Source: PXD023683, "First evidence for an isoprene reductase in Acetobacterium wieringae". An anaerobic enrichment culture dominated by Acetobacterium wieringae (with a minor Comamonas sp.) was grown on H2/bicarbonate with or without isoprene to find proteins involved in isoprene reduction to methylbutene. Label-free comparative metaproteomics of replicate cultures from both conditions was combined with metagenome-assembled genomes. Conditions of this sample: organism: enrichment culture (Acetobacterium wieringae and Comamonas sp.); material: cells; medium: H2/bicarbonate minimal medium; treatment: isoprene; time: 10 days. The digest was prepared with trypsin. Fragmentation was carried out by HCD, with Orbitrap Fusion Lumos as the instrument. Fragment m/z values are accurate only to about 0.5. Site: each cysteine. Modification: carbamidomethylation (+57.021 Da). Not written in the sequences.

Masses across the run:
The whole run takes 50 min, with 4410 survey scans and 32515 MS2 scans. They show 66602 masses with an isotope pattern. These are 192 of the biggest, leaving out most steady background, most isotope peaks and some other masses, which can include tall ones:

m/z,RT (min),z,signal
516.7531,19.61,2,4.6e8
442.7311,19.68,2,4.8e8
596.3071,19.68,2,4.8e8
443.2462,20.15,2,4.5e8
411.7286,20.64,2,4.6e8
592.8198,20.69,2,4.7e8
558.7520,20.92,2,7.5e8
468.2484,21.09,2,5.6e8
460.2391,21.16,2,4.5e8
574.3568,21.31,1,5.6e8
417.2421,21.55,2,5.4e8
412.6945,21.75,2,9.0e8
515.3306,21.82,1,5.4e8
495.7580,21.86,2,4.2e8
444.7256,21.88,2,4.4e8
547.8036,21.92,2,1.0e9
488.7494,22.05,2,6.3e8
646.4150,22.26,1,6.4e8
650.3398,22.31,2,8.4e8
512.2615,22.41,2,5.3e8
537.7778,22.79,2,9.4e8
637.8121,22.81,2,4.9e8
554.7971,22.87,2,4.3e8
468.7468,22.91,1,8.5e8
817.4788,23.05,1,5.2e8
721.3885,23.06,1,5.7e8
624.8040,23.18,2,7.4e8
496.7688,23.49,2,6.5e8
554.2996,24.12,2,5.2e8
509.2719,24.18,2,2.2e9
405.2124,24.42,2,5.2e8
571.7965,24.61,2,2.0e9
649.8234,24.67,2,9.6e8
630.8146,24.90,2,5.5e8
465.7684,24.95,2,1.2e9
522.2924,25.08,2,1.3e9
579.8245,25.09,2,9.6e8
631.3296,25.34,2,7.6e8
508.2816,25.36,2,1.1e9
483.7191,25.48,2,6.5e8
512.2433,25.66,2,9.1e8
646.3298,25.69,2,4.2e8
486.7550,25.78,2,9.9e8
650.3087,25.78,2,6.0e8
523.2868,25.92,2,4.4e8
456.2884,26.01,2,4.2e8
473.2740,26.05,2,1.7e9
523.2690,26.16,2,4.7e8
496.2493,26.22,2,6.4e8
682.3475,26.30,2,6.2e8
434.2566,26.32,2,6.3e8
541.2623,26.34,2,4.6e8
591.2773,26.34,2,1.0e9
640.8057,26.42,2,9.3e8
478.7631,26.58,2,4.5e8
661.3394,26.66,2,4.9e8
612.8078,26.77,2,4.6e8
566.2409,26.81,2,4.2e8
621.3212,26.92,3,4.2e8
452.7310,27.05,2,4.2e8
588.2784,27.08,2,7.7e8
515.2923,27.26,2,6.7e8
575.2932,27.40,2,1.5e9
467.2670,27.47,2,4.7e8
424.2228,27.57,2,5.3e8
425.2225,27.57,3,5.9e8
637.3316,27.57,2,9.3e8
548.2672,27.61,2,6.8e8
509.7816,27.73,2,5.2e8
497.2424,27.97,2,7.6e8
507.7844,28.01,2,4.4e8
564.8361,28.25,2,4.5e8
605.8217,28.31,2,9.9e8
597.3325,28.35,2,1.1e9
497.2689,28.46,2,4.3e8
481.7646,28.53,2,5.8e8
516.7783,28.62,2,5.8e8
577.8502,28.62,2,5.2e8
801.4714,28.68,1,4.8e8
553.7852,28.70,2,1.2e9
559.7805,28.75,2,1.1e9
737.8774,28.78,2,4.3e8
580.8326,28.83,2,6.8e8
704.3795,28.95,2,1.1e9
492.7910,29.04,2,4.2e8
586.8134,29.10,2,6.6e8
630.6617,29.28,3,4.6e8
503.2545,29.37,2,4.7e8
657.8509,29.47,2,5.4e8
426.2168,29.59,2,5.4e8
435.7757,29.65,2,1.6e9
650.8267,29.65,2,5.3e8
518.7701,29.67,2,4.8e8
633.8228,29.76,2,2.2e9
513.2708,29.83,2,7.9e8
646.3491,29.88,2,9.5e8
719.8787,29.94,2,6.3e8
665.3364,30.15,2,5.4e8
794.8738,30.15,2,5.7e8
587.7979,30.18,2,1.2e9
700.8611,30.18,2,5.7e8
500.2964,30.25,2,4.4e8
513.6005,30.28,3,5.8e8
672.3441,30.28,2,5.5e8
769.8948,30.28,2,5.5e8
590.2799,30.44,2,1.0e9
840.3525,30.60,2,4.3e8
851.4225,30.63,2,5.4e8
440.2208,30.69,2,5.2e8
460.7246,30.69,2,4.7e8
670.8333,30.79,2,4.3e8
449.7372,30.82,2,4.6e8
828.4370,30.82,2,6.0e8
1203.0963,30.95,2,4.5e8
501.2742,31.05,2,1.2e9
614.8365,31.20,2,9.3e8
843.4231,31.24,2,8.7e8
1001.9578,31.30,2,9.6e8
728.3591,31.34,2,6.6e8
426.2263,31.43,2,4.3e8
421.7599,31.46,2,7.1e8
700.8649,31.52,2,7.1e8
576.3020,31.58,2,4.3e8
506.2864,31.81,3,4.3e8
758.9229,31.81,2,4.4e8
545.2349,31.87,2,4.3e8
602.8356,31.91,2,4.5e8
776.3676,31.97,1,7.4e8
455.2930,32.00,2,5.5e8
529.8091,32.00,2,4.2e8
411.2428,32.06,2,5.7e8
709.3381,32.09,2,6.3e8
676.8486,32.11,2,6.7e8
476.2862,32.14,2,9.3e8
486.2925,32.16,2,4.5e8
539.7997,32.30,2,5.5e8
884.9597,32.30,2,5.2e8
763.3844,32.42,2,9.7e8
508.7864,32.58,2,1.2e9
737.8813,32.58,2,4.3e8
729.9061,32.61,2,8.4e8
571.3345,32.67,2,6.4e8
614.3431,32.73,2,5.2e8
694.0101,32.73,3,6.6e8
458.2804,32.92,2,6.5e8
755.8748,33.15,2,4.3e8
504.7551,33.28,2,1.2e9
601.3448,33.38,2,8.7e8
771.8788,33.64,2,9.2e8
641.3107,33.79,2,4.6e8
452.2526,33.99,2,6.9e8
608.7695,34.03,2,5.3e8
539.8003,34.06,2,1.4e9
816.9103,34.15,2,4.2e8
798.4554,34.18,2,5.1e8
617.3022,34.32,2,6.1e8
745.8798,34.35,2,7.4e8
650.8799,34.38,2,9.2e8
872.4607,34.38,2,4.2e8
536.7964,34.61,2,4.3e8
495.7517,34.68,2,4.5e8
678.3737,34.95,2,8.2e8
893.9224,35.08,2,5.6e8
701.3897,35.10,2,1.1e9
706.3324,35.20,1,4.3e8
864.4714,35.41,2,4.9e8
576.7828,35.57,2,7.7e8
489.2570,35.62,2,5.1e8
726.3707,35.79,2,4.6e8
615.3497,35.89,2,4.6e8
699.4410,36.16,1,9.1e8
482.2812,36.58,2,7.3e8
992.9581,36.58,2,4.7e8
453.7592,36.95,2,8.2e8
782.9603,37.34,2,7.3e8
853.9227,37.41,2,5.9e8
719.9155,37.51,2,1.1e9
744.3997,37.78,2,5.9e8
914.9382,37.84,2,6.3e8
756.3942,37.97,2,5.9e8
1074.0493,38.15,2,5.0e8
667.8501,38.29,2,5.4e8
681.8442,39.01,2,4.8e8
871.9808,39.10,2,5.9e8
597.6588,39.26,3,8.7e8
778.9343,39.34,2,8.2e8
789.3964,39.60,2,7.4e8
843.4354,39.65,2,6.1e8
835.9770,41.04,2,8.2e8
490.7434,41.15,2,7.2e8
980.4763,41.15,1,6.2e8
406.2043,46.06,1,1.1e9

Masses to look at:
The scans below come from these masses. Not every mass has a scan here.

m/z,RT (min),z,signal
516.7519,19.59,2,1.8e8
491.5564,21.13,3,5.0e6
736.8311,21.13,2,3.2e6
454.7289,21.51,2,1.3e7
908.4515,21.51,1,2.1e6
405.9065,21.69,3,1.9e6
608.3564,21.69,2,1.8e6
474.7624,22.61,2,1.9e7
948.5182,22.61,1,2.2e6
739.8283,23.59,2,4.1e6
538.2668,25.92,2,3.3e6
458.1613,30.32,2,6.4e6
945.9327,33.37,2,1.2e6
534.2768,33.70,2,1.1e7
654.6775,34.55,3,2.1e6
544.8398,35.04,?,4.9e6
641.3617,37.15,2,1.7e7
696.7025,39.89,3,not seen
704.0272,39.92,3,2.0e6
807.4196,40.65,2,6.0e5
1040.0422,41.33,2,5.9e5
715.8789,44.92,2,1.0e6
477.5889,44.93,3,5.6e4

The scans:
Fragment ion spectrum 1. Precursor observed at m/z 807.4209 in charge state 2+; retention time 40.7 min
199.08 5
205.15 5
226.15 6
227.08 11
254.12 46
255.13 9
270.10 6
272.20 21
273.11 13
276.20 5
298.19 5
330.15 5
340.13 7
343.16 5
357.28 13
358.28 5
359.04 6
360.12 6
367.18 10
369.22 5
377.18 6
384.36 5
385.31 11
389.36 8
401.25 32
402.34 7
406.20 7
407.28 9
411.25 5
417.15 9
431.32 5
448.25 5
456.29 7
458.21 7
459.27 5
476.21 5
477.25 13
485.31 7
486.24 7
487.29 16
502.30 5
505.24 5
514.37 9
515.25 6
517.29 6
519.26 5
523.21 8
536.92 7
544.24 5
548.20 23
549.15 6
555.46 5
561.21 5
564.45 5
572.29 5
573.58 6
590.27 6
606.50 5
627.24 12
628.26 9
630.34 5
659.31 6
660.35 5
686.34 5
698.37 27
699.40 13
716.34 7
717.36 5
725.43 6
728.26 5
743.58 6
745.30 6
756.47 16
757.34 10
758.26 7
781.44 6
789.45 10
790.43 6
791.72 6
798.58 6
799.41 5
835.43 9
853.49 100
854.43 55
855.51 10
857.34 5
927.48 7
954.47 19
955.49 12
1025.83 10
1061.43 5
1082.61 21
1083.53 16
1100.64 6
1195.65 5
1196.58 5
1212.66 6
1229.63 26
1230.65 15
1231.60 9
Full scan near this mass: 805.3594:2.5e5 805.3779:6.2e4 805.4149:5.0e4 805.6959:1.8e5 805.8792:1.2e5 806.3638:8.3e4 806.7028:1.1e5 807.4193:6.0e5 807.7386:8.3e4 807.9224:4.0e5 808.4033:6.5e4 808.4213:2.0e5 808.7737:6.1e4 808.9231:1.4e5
Ranking:
#1 ASLIFGATPPGDFLAH - confident
Ion assignments: [(227.08, "y2"), (254.12, "b3-H2O"), (272.20, "b3"), (357.28, "a4"), (367.18, "b4-H2O"), (385.31, "b4"), (487.29, "y4"), (514.37, "b5-H2O"), (659.31, "y6"), (756.47, "y7"), (835.43, "y8-H2O"), (853.49, "y8"), (854.43, "y8 isotope"), (954.47, "y9"), (1082.61, "y11"), (1083.53, "y11 isotope"), (1229.63, "y12"), (1230.65, "y12 isotope")]

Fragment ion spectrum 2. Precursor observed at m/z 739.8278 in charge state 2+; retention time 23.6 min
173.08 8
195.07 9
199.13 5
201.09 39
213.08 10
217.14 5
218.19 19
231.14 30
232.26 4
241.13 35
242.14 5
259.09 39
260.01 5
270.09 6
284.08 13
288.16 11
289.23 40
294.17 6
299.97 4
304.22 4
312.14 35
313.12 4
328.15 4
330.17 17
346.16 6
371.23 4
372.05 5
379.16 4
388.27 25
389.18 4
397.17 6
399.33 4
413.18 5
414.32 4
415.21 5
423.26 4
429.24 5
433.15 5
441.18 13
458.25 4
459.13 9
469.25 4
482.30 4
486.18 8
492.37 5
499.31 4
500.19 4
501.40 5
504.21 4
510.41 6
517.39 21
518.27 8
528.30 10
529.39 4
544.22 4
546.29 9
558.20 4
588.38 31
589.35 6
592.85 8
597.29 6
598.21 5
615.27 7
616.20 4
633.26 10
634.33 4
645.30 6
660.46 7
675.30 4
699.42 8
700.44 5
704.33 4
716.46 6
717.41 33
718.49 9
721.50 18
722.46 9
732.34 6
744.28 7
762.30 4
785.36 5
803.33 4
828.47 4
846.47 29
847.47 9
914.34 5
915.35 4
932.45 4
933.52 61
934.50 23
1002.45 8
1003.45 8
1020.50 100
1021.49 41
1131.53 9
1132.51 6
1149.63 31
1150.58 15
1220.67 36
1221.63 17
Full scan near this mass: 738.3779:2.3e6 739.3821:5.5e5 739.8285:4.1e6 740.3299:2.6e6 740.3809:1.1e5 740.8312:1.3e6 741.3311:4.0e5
Ranking:
#1 EEAESSEEAEVAAK - confident
Ion assignments: [(218.19, "y2"), (231.14, "a2"), (241.13, "b2-H2O"), (259.09, "b2"), (289.23, "y3"), (312.14, "b3-H2O"), (330.17, "b3"), (371.23, "y4-NH3"), (388.27, "y4"), (389.18, "y4 isotope"), (441.18, "b4-H2O"), (459.13, "b4"), (499.31, "y5-H2O"), (517.39, "y5"), (528.30, "b5-H2O"), (529.39, "b5-H2O isotope"), (546.29, "b5"), (588.38, "y6"), (589.35, "y6 isotope"), (615.27, "b6-H2O"), (616.20, "b6-H2O isotope"), (633.26, "b6"), (634.33, "b6 isotope"), (675.30, "y13^2+"), (699.42, "y7-H2O"), (717.41, "y7"), (718.49, "y7 isotope"), (744.28, "b7-H2O"), (762.30, "b7"), (828.47, "y8-H2O"), (846.47, "y8"), (847.47, "y8 isotope"), (933.52, "y9"), (934.50, "y9 isotope"), (1002.45, "y10-H2O"), (1003.45, "y10-NH3"), (1020.50, "y10"), (1021.49, "y10 isotope"), (1131.53, "y11-H2O"), (1149.63, "y11"), (1150.58, "y11 isotope"), (1220.67, "y12"), (1221.63, "y12 isotope")]

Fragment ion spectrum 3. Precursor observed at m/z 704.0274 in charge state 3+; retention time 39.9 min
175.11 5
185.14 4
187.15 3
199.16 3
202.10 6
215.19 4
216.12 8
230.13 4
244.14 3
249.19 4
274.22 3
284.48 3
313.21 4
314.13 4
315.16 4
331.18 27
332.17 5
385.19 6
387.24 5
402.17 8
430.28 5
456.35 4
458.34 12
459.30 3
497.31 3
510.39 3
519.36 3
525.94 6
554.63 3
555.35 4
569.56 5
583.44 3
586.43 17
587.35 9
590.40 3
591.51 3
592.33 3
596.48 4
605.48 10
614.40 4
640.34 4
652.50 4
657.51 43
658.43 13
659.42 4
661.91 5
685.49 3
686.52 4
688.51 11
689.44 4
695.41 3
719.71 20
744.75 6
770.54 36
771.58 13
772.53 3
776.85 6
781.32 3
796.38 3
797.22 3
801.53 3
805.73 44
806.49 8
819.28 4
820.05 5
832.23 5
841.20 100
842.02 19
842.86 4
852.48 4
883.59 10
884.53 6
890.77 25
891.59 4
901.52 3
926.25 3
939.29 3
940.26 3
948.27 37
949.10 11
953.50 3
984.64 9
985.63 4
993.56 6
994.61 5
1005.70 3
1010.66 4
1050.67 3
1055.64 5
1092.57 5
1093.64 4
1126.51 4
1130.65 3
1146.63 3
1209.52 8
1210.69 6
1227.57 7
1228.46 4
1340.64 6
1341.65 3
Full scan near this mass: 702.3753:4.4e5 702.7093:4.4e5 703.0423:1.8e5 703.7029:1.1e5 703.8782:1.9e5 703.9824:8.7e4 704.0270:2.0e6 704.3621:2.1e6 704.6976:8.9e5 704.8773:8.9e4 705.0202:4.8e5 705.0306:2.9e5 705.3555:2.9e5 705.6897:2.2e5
Ranking:
#1 TNDVAGDGTTTATLLAQAIVR plus a sodium ion in place of a proton (+21.982 Da), site not determined - probable
Ion assignments: [(175.11, "y1"), (199.16, "b2-NH3"), (216.12, "b2"), (274.22, "y2"), (313.21, "b3-H2O"), (331.18, "b3"), (387.24, "y3"), (430.28, "b4"), (458.34, "y4"), (459.30, "y4 isotope"), (586.43, "y5"), (605.48, "b13-H2O^2+"), (657.51, "y6"), (658.43, "y6 isotope"), (695.41, "b7"), (770.54, "y7"), (771.58, "y7 isotope"), (805.73, "y16^2+"), (841.20, "y17^2+"), (883.59, "y8"), (884.53, "y8 isotope"), (890.77, "y18^2+"), (948.27, "y19^2+"), (984.64, "y9"), (985.63, "y9 isotope"), (1126.51, "b12"), (1209.52, "b13-H2O"), (1210.69, "b13-H2O isotope"), (1227.57, "b13"), (1228.46, "b13 isotope"), (1340.64, "b14"), (1341.65, "b14 isotope")]

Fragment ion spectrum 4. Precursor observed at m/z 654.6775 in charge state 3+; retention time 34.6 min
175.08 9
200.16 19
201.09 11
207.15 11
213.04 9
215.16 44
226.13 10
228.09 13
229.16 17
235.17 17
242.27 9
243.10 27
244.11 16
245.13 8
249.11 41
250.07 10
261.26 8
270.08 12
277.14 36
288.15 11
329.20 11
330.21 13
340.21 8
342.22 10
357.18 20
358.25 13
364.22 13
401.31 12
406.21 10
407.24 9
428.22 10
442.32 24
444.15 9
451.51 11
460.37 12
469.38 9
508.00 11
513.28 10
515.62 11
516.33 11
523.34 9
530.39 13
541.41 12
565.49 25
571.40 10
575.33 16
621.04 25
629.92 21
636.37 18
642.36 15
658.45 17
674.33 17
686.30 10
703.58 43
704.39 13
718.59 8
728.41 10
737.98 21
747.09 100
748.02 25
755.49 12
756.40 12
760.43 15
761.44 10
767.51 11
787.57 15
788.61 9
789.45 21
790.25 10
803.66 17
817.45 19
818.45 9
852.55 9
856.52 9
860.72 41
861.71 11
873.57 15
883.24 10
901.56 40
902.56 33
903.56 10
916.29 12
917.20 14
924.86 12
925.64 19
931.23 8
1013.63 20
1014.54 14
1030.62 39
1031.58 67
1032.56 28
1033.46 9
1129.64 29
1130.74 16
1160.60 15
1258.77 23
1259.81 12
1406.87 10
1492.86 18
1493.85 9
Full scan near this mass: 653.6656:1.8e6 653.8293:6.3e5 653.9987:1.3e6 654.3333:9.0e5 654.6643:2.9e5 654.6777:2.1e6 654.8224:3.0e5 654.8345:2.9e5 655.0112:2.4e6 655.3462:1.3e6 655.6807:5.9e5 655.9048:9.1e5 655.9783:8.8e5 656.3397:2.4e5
Ranking:
#1 LENISFEVENEKEILR - confident
Ion assignments: [(175.08, "y1"), (215.16, "a2"), (243.10, "b2"), (288.15, "y2"), (329.20, "a3"), (340.21, "b3-NH3"), (357.18, "b3"), (401.31, "y3"), (513.28, "y4-NH3"), (530.39, "y4"), (565.49, "y9^2+"), (629.92, "y10^2+"), (658.45, "y5"), (703.58, "y11^2+"), (747.09, "y12^2+"), (787.57, "y6"), (788.61, "y6 isotope"), (803.66, "y13^2+"), (860.72, "y14^2+"), (901.56, "y7"), (1030.62, "y8"), (1129.64, "y9"), (1130.74, "y9 isotope"), (1258.77, "y10"), (1259.81, "y10 isotope"), (1492.86, "y12"), (1493.85, "y12 isotope")]

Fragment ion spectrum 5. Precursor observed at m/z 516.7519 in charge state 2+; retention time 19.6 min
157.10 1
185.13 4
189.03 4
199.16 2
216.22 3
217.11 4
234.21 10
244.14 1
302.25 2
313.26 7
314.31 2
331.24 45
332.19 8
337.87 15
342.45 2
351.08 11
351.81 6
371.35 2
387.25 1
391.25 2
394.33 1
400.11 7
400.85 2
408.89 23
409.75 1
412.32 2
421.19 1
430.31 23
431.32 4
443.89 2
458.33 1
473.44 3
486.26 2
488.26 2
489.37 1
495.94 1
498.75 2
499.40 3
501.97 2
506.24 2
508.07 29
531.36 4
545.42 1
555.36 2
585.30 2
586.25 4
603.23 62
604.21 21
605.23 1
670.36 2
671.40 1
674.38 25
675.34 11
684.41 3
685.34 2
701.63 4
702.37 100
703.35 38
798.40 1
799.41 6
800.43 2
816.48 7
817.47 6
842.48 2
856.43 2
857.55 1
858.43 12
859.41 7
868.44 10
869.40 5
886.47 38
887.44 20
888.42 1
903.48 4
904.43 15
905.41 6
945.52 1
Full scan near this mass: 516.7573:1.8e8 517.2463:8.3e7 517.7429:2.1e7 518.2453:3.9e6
Ranking:
#1 SEDRDVPSK - confident
Ion assignments: [(216.22, "y2-H2O"), (217.11, "b2"), (234.21, "y2"), (313.26, "y3-H2O"), (331.24, "y3"), (332.19, "b3"), (408.89, "y7^2+"), (412.32, "y4-H2O"), (430.31, "y4"), (431.32, "y4 isotope"), (473.44, "y8^2+"), (488.26, "b4"), (508.07, "prec-H2O^2+"), (586.25, "b5-NH3"), (603.23, "b5"), (604.21, "b5 isotope"), (674.38, "a6"), (702.37, "b6"), (703.35, "b6 isotope"), (816.48, "y7"), (858.43, "a8"), (868.44, "b8-H2O"), (886.47, "b8"), (887.44, "b8 isotope")]

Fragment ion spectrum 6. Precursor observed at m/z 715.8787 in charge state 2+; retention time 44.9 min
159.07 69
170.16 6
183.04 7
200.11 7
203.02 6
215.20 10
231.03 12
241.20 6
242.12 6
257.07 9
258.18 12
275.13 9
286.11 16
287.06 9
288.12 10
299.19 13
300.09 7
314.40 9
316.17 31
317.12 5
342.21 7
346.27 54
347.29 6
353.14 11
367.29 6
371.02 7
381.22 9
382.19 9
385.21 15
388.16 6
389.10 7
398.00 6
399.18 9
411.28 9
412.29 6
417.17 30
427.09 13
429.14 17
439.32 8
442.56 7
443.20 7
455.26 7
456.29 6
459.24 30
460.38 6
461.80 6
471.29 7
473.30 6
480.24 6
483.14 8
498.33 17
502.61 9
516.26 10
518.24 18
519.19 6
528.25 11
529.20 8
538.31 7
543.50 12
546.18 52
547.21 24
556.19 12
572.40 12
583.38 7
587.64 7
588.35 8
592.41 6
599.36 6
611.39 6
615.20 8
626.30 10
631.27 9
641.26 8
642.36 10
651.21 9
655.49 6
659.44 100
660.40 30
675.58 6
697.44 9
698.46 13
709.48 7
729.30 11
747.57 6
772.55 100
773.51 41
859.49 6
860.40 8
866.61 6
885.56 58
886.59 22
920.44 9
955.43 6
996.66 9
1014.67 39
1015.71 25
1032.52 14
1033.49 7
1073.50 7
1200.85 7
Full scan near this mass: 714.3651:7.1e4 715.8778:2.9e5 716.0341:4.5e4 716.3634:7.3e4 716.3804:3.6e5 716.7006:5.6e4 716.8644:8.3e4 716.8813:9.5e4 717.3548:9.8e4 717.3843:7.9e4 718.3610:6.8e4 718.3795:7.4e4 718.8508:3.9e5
Ranking:
#1 N[Deamidated]DWEIISLIAQK - confident
Ion assignments: [(159.07, "imm. W"), (203.02, "a2"), (231.03, "b2"), (258.18, "y2-NH3"), (275.13, "y2"), (346.27, "y3"), (389.10, "a3"), (399.18, "b3-H2O"), (417.17, "b3"), (459.24, "y4"), (460.38, "y4 isotope"), (518.24, "a4"), (528.25, "b4-H2O"), (546.18, "b4"), (547.21, "b4 isotope"), (572.40, "y5"), (631.27, "a5"), (641.26, "b5-H2O"), (642.36, "b5-NH3 or y6-NH3"), (659.44, "y6"), (660.40, "y6 isotope"), (772.55, "y7"), (773.51, "y7 isotope"), (859.49, "b7"), (885.56, "y8"), (886.59, "y8 isotope"), (955.43, "b8-NH3"), (996.66, "y9-H2O"), (1014.67, "y9"), (1015.71, "y9 isotope"), (1200.85, "y10")]

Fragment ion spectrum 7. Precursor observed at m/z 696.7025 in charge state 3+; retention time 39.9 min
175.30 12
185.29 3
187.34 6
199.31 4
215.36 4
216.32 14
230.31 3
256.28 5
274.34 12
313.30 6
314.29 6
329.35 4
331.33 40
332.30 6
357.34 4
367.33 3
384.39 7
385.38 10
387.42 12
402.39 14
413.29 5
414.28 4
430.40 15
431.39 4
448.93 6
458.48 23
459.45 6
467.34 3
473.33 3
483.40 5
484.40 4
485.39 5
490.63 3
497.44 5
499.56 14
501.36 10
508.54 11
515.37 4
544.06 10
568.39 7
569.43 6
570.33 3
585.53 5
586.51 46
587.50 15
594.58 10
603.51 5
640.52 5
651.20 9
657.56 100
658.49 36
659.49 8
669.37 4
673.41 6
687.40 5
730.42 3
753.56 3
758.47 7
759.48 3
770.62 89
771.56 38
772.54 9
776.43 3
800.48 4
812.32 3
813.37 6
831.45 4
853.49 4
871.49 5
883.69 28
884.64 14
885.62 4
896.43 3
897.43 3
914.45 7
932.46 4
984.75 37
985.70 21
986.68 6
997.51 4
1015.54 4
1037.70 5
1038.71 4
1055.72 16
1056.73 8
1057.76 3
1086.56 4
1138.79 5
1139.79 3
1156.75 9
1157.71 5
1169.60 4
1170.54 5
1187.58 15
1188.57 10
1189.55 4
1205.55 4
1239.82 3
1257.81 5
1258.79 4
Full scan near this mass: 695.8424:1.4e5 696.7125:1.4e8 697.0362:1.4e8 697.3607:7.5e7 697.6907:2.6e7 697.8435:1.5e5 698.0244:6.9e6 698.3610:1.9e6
Relative to scan 3, the neutral mass is about 21.97 Da lighter. The peaks in common include scan 3's y2, y3, y4, y5, y6, y7, y8 and y9. Moved by the same mass: that scan's b7 to 673.41.
Ranking:
#1 TNDVAGDGTTTATLLAQAIVR - confident
Ion assignments: [(175.30, "y1"), (216.32, "b2"), (256.28, "y2-H2O"), (274.34, "y2"), (313.30, "b3-H2O"), (331.33, "b3"), (387.42, "y3"), (402.39, "a4"), (413.29, "b4-NH3"), (430.40, "b4"), (431.39, "b4 isotope"), (458.48, "y4"), (459.45, "y4 isotope"), (483.40, "b5-H2O"), (501.36, "b5"), (508.54, "b11-H2O^2+"), (544.06, "b12-H2O^2+"), (586.51, "y5"), (587.50, "y5 isotope"), (594.58, "b13-H2O^2+"), (640.52, "y6-NH3"), (651.20, "b14-H2O^2+"), (657.56, "y6"), (658.49, "y6 isotope"), (673.41, "b7"), (730.42, "b8"), (753.56, "y7-NH3"), (770.62, "y7"), (771.56, "y7 isotope"), (831.45, "b9"), (883.69, "y8"), (884.64, "y8 isotope"), (932.46, "b10"), (984.75, "y9"), (985.70, "y9 isotope"), (1015.54, "b11-H2O"), (1055.72, "y10"), (1056.73, "y10 isotope"), (1086.56, "b12-H2O"), (1156.75, "y11"), (1157.71, "y11 isotope"), (1187.58, "b13-H2O"), (1188.57, "b13-H2O isotope"), (1257.81, "y12"), (1258.79, "y12 isotope")]

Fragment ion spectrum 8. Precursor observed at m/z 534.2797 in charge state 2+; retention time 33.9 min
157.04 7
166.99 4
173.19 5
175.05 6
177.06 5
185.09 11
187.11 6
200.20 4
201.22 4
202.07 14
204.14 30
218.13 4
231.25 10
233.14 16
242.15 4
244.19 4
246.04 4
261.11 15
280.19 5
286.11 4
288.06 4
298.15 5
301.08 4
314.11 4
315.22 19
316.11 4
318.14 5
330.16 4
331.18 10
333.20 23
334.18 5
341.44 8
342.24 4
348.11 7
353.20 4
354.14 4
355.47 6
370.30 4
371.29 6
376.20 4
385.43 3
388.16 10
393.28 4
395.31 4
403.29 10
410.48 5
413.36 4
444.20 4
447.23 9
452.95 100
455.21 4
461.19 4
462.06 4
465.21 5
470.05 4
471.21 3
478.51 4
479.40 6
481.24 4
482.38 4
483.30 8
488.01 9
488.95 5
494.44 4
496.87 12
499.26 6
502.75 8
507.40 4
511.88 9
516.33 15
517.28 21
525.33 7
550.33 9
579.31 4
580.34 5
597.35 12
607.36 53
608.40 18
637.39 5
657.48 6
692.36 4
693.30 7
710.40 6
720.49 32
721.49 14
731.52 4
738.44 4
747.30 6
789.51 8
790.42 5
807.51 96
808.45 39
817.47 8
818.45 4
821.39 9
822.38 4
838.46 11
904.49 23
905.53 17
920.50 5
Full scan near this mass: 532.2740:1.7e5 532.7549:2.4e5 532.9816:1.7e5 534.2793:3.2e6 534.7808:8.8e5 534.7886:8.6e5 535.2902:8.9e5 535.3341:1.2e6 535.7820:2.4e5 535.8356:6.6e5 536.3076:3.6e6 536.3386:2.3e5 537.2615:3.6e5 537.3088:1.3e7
Ranking:
#1 YPSLGFVER - confident
Ion assignments: [(233.14, "a2"), (261.11, "b2"), (330.16, "b3-H2O"), (331.18, "b3-NH3"), (348.11, "b3"), (403.29, "y3"), (452.95, "y8^2+"), (461.19, "b4"), (550.33, "y4"), (607.36, "y5"), (608.40, "y5 isotope"), (720.49, "y6"), (721.49, "y6 isotope"), (789.51, "y7-H2O"), (807.51, "y7"), (808.45, "y7 isotope"), (904.49, "y8"), (905.53, "y8 isotope")]

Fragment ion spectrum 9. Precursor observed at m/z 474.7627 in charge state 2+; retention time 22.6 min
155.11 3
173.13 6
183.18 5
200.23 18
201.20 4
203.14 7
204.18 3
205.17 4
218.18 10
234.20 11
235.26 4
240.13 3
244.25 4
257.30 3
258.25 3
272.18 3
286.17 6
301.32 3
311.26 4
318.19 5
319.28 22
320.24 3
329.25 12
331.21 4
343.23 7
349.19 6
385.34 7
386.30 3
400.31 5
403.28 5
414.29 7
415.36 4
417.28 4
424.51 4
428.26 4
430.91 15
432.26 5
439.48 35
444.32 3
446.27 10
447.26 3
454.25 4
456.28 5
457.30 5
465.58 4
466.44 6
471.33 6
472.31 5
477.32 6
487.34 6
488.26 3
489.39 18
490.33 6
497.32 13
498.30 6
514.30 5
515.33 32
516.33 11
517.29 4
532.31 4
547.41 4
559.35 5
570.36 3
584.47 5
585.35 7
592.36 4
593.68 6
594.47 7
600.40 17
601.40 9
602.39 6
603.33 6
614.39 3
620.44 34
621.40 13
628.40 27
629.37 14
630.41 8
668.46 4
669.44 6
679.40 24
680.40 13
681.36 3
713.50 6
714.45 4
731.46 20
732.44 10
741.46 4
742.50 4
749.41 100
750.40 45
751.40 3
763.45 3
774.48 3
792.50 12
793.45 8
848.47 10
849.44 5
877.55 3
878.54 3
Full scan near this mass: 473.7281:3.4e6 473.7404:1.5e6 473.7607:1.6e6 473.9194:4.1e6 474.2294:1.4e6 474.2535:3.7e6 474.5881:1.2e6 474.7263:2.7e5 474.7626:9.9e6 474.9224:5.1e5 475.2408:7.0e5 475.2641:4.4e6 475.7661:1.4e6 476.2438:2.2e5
Ranking:
#1 AKEMGITAK - confident
Ion assignments: [(183.18, "b2-NH3"), (200.23, "b2"), (218.18, "y2"), (311.26, "b3-H2O"), (319.28, "y3"), (329.25, "b3"), (414.29, "y4-H2O"), (439.48, "y8^2+"), (471.33, "y5-H2O"), (489.39, "y5"), (490.33, "y5 isotope"), (620.44, "y6"), (621.40, "y6 isotope"), (630.41, "b6"), (713.50, "b7-H2O"), (731.46, "b7"), (749.41, "y7"), (750.40, "y7 isotope"), (877.55, "y8")]

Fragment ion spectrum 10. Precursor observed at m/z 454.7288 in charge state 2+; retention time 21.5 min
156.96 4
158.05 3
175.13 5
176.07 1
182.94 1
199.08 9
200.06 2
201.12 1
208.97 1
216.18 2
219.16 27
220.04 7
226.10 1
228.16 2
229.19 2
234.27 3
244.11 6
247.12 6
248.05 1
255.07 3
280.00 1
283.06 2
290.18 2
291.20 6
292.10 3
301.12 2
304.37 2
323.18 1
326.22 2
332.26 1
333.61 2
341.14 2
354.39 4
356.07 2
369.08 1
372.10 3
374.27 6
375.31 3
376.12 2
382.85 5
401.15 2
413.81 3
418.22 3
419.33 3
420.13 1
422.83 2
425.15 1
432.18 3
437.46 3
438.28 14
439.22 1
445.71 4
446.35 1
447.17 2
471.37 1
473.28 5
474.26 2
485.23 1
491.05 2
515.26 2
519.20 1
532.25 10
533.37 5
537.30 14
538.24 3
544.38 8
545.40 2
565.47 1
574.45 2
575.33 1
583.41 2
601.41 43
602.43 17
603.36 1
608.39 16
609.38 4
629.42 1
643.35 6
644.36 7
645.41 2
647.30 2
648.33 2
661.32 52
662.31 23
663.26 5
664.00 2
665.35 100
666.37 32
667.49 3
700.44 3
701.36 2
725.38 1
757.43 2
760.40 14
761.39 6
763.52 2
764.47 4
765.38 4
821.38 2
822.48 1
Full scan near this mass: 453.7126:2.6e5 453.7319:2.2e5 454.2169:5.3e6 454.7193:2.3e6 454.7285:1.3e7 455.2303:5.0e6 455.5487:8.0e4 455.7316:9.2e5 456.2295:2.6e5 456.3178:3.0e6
Ranking:
#1 SGVGAVM[Oxidation]GSK - confident
Ion assignments: [(234.27, "y2"), (244.11, "b3"), (291.20, "y3"), (438.28, "y4"), (439.22, "y4 isotope"), (537.30, "y5"), (538.24, "y5 isotope"), (608.39, "y6"), (609.38, "y6 isotope"), (665.35, "y7"), (666.37, "y7 isotope"), (764.47, "y8"), (821.38, "y9"), (822.48, "y9 isotope")]

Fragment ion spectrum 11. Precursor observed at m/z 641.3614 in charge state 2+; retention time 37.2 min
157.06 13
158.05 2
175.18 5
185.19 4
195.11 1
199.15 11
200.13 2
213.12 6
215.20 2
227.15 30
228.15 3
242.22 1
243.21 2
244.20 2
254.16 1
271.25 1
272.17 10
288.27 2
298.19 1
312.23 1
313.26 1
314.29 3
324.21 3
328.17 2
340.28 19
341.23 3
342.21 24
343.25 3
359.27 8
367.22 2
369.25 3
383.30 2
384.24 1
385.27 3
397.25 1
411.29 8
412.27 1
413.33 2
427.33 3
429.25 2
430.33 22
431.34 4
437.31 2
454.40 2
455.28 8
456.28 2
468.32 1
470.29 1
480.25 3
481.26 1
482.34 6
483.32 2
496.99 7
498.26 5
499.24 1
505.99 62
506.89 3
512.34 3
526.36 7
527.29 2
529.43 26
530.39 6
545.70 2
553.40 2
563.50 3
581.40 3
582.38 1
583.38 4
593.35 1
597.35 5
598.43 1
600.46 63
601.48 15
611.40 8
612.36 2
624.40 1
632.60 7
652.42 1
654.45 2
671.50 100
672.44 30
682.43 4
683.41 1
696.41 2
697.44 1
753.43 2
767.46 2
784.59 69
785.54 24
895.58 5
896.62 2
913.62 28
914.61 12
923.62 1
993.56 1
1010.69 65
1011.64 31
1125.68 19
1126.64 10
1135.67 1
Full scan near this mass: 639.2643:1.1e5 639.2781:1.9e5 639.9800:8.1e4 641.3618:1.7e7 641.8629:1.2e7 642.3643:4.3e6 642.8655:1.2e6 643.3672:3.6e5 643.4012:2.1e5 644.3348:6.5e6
Ranking:
#1 GVDPELAAVAALR - confident
Ion assignments: [(157.06, "b2"), (175.18, "y1"), (244.20, "a3"), (272.17, "b3"), (288.27, "y2"), (342.21, "y3-NH3"), (359.27, "y3"), (369.25, "b4"), (413.33, "y4-NH3"), (430.33, "y4"), (431.34, "y4 isotope"), (480.25, "b5-H2O"), (498.26, "b5"), (499.24, "b5 isotope"), (505.99, "y10^2+"), (512.34, "y5-NH3"), (529.43, "y5"), (530.39, "y5 isotope"), (563.50, "y11^2+"), (600.46, "y6"), (601.48, "y6 isotope"), (611.40, "b6"), (612.36, "b6 isotope"), (632.60, "prec-H2O^2+"), (671.50, "y7"), (672.44, "y7 isotope"), (682.43, "b7"), (683.41, "b7 isotope"), (753.43, "b8"), (784.59, "y8"), (785.54, "y8 isotope"), (913.62, "y9"), (914.61, "y9 isotope"), (1010.69, "y10"), (1011.64, "y10 isotope"), (1125.68, "y11"), (1126.64, "y11 isotope")]

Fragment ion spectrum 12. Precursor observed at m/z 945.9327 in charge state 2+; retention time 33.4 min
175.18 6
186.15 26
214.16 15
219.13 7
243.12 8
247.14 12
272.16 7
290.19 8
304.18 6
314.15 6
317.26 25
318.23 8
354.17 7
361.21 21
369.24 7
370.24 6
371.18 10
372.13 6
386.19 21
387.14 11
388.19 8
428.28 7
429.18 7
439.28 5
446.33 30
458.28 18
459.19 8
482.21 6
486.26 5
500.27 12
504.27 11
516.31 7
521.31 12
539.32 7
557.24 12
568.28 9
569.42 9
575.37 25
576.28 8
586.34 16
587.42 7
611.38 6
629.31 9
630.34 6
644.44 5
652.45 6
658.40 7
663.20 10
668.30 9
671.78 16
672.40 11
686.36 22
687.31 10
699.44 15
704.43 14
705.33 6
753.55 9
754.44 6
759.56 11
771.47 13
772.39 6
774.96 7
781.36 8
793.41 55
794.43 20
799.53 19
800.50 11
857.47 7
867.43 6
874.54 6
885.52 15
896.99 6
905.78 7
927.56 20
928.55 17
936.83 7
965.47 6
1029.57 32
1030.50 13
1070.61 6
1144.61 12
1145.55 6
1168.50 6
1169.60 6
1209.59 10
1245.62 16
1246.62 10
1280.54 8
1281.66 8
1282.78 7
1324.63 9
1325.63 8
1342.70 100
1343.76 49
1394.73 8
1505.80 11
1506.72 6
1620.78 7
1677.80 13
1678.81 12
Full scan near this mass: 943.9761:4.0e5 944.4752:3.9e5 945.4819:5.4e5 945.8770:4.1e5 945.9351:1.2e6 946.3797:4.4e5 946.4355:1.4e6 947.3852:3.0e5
Ranking:
#1 NVGDYPTDGSWIQGPER - confident
Ion assignments: [(175.18, "y1"), (186.15, "a2"), (214.16, "b2"), (243.12, "a3"), (304.18, "y2"), (369.24, "b4-NH3"), (386.19, "b4"), (458.28, "y4"), (521.31, "a5"), (568.28, "y5-H2O"), (586.34, "y5"), (587.42, "y5 isotope"), (629.31, "b6-NH3"), (671.78, "y12^2+"), (699.44, "y6"), (753.55, "y13^2+"), (867.43, "y7-H2O"), (885.52, "y7"), (1029.57, "y9"), (1030.50, "y9 isotope"), (1144.61, "y10"), (1145.55, "y10 isotope"), (1245.62, "y11"), (1246.62, "y11 isotope"), (1324.63, "y12-H2O"), (1342.70, "y12"), (1343.76, "y12 isotope"), (1505.80, "y13"), (1506.72, "y13 isotope"), (1620.78, "y14"), (1677.80, "y15"), (1678.81, "y15 isotope")]

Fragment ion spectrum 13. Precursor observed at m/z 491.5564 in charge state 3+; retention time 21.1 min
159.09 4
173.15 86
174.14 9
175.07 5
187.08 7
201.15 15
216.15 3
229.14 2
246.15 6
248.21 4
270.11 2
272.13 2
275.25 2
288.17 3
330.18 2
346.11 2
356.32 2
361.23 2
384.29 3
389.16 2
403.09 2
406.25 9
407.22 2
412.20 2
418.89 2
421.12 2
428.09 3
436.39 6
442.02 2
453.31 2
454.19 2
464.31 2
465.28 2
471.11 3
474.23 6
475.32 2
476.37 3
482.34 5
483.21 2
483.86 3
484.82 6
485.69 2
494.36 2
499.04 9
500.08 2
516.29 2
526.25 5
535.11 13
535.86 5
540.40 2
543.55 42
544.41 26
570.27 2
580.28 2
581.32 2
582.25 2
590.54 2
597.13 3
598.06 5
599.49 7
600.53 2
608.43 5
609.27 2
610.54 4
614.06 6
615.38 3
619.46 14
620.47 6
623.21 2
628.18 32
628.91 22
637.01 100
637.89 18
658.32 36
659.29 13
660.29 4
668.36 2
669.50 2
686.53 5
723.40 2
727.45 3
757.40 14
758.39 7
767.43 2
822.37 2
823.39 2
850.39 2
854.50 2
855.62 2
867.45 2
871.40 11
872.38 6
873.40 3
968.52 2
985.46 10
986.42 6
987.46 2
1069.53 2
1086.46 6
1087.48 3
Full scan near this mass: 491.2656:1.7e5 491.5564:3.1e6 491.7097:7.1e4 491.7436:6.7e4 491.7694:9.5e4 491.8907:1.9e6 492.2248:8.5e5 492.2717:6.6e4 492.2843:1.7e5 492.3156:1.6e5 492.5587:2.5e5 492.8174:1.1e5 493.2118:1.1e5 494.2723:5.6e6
Ranking:
#1 TVGETNNVDHCAR - confident
Ion assignments: [(173.15, "a2"), (201.15, "b2"), (229.14, "y2-NH3"), (246.15, "y2"), (406.25, "y3"), (407.22, "y3 isotope"), (436.39, "y7^2+"), (535.11, "y9-H2O^2+ or y9-NH3^2+"), (543.55, "y9^2+"), (608.43, "y10^2+"), (637.01, "y11^2+"), (658.32, "y5"), (659.29, "y5 isotope"), (686.53, "y12^2+"), (757.40, "y6"), (758.39, "y6 isotope"), (871.40, "y7"), (872.38, "y7 isotope"), (985.46, "y8"), (986.42, "y8 isotope"), (1086.46, "y9"), (1087.48, "y9 isotope")]

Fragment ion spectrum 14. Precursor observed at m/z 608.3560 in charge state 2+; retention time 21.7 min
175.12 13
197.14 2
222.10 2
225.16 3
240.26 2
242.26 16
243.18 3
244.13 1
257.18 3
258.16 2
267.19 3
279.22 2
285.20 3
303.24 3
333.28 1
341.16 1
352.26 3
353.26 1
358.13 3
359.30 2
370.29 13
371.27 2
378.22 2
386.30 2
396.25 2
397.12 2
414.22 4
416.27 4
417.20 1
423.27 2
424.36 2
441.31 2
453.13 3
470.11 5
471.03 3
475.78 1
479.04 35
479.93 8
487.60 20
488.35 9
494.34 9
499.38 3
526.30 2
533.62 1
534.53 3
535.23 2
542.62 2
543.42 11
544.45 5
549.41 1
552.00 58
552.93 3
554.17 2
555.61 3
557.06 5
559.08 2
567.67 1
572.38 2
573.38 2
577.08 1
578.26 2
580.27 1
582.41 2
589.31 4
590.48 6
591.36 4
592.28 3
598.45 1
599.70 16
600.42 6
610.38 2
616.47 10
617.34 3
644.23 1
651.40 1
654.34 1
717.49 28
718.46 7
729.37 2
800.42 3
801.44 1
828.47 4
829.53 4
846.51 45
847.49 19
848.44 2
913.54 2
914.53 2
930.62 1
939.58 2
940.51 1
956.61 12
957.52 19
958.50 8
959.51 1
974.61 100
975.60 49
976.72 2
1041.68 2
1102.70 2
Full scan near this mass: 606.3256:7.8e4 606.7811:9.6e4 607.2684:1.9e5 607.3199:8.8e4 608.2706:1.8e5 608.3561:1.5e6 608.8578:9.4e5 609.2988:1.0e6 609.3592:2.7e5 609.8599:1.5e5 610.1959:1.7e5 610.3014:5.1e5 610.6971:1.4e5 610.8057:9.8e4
Ranking:
#1 LKQETEALKR - confident
Ion assignments: [(175.12, "y1"), (225.16, "b2-NH3"), (242.26, "b2"), (285.20, "y2-H2O"), (303.24, "y2"), (352.26, "b3-H2O"), (370.29, "b3"), (371.27, "b3 isotope"), (416.27, "y3"), (417.20, "y3 isotope"), (479.04, "y8-H2O^2+"), (487.60, "y4 or y8^2+"), (499.38, "b4"), (552.00, "y9^2+"), (572.38, "a5"), (582.41, "b5-H2O"), (599.70, "prec-H2O^2+"), (600.42, "b5"), (616.47, "y5"), (617.34, "y5 isotope"), (717.49, "y6"), (718.46, "y6 isotope"), (729.37, "b6"), (800.42, "b7"), (801.44, "b7 isotope"), (828.47, "y7-H2O"), (846.51, "y7"), (847.49, "y7 isotope"), (956.61, "y8-H2O"), (957.52, "y8-NH3"), (958.50, "y8-NH3 isotope"), (974.61, "y8"), (975.60, "y8 isotope")]

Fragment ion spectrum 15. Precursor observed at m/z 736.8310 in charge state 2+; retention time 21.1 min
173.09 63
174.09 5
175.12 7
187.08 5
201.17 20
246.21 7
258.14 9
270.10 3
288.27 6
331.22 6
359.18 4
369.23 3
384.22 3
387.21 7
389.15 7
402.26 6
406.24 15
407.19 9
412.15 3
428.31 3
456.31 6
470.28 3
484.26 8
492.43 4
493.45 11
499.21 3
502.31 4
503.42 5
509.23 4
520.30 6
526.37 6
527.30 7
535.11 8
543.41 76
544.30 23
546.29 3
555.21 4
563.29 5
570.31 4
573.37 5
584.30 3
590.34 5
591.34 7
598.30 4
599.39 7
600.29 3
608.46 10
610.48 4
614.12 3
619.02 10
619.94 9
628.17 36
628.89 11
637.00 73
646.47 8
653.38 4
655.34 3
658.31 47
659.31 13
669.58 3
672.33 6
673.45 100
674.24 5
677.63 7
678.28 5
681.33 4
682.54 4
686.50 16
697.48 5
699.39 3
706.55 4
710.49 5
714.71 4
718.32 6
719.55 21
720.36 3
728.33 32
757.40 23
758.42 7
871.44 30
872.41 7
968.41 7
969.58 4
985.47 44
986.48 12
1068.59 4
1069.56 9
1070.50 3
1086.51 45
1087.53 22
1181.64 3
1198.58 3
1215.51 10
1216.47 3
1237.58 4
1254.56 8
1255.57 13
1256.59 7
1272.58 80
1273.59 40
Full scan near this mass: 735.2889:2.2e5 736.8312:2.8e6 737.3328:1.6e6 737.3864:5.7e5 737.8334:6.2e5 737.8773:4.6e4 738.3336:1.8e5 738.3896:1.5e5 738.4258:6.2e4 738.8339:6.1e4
Same neutral mass as scan 13, in a different charge state and at about the same time. Shared peaks include that scan's y5, y6, y7, y8, y9, y10^2+, y11^2+ and y12^2+.
Ranking:
#1 TVGETNNVDHCAR - confident
Ion assignments: [(173.09, "a2"), (175.12, "y1"), (201.17, "b2"), (246.21, "y2"), (258.14, "b3"), (359.18, "a4"), (369.23, "b4-H2O"), (387.21, "b4"), (406.24, "y3"), (470.28, "b5-H2O"), (493.45, "y8^2+"), (543.41, "y4"), (544.30, "y4 isotope"), (584.30, "b6-H2O"), (608.46, "y10^2+"), (637.00, "y11^2+"), (658.31, "y5"), (659.31, "y5 isotope"), (686.50, "y12^2+"), (699.39, "b7-NH3"), (757.40, "y6"), (758.42, "y6 isotope"), (871.44, "y7"), (872.41, "y7 isotope"), (968.41, "y8-NH3"), (969.58, "y8-NH3 isotope"), (985.47, "y8"), (986.48, "y8 isotope"), (1068.59, "y9-H2O"), (1069.56, "y9-NH3"), (1070.50, "y9-NH3 isotope"), (1086.51, "y9"), (1087.53, "y9 isotope"), (1198.58, "y10-NH3"), (1215.51, "y10"), (1216.47, "y10 isotope"), (1254.56, "y11-H2O"), (1255.57, "y11-NH3"), (1256.59, "y11-NH3 isotope"), (1272.58, "y11"), (1273.59, "y11 isotope")]

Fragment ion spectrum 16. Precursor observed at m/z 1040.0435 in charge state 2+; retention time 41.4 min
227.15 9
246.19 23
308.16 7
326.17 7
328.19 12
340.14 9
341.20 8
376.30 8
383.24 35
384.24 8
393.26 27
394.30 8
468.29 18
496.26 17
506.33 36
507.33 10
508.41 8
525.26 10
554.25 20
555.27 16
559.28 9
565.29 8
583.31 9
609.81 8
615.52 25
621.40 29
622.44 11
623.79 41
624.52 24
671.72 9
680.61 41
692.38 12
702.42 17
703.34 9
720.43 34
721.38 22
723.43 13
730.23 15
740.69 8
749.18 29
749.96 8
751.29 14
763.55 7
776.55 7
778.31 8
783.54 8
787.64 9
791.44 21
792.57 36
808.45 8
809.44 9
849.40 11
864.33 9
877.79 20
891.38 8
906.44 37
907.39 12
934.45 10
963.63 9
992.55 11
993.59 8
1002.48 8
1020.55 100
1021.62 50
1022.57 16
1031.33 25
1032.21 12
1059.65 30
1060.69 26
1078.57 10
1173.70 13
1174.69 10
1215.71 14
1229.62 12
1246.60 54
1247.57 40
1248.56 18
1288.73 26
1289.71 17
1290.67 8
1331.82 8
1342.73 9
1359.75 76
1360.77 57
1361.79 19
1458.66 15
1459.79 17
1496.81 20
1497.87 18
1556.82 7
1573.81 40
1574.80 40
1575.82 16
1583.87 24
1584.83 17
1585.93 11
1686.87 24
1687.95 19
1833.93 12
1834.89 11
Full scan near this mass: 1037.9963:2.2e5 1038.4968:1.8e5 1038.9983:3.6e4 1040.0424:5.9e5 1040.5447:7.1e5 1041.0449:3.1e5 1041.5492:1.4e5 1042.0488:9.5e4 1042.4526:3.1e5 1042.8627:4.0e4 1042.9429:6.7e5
Ranking:
#1 [Gln->pyro-Glu]-QTIGISHADNPELVDLFVK - confident
Ion assignments: [(246.19, "y2"), (308.16, "b3-H2O"), (326.17, "b3"), (376.30, "y3-NH3"), (383.24, "b4"), (384.24, "b4 isotope"), (393.26, "y3"), (394.30, "y3 isotope"), (468.29, "a5"), (496.26, "b5"), (506.33, "y4"), (507.33, "y4 isotope"), (559.28, "b11^2+"), (565.29, "b6-H2O"), (583.31, "b6"), (621.40, "y5"), (622.44, "y5 isotope"), (623.79, "b12^2+"), (680.61, "y12^2+ or b13^2+"), (692.38, "a7"), (702.42, "b7-H2O or y6-H2O"), (720.43, "y6 or b7"), (749.18, "y13^2+"), (763.55, "a8"), (783.54, "y14-H2O^2+"), (791.44, "b8"), (792.57, "y14^2+"), (877.79, "y16^2+"), (906.44, "b9"), (907.39, "b9 isotope"), (992.55, "a10"), (1002.48, "b10-H2O"), (1020.55, "b10"), (1021.62, "b10 isotope"), (1031.33, "prec-H2O^2+"), (1059.65, "y9"), (1173.70, "y10"), (1174.69, "y10 isotope"), (1229.62, "b12-NH3"), (1246.60, "b12"), (1247.57, "b12 isotope"), (1288.73, "y11"), (1289.71, "y11 isotope"), (1342.73, "y12-NH3 or b13-NH3"), (1359.75, "y12"), (1360.77, "y12 isotope"), (1458.66, "b14"), (1459.79, "b14 isotope"), (1496.81, "y13"), (1497.87, "y13 isotope"), (1556.82, "b15-NH3"), (1573.81, "b15"), (1574.80, "b15 isotope"), (1583.87, "y14"), (1584.83, "y14 isotope"), (1686.87, "b16"), (1687.95, "b16 isotope"), (1833.93, "b17"), (1834.89, "b17 isotope")]

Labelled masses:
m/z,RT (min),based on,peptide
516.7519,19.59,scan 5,SEDRDVPSK
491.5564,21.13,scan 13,TVGETNNVDHCAR
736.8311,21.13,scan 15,TVGETNNVDHCAR
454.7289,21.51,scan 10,SGVGAVM[Oxidation]GSK
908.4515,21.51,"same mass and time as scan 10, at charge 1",SGVGAVM[Oxidation]GSK
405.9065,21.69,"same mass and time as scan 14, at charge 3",LKQETEALKR
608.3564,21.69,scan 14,LKQETEALKR
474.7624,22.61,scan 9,AKEMGITAK
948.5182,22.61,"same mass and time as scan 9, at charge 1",AKEMGITAK
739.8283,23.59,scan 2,EEAESSEEAEVAAK
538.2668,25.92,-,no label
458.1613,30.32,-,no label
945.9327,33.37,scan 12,NVGDYPTDGSWIQGPER
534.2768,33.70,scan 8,YPSLGFVER
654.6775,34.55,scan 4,LENISFEVENEKEILR
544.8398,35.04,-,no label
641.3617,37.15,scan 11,GVDPELAAVAALR
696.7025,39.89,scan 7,TNDVAGDGTTTATLLAQAIVR
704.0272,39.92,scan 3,TNDVAGDGTTTATLLAQAIVR + a sodium ion in place of a proton (+21.982 Da) (site open)
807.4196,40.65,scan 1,ASLIFGATPPGDFLAH
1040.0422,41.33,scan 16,[Gln->pyro-Glu]-QTIGISHADNPELVDLFVK
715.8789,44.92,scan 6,N[Deamidated]DWEIISLIAQK
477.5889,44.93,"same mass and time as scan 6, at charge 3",N[Deamidated]DWEIISLIAQK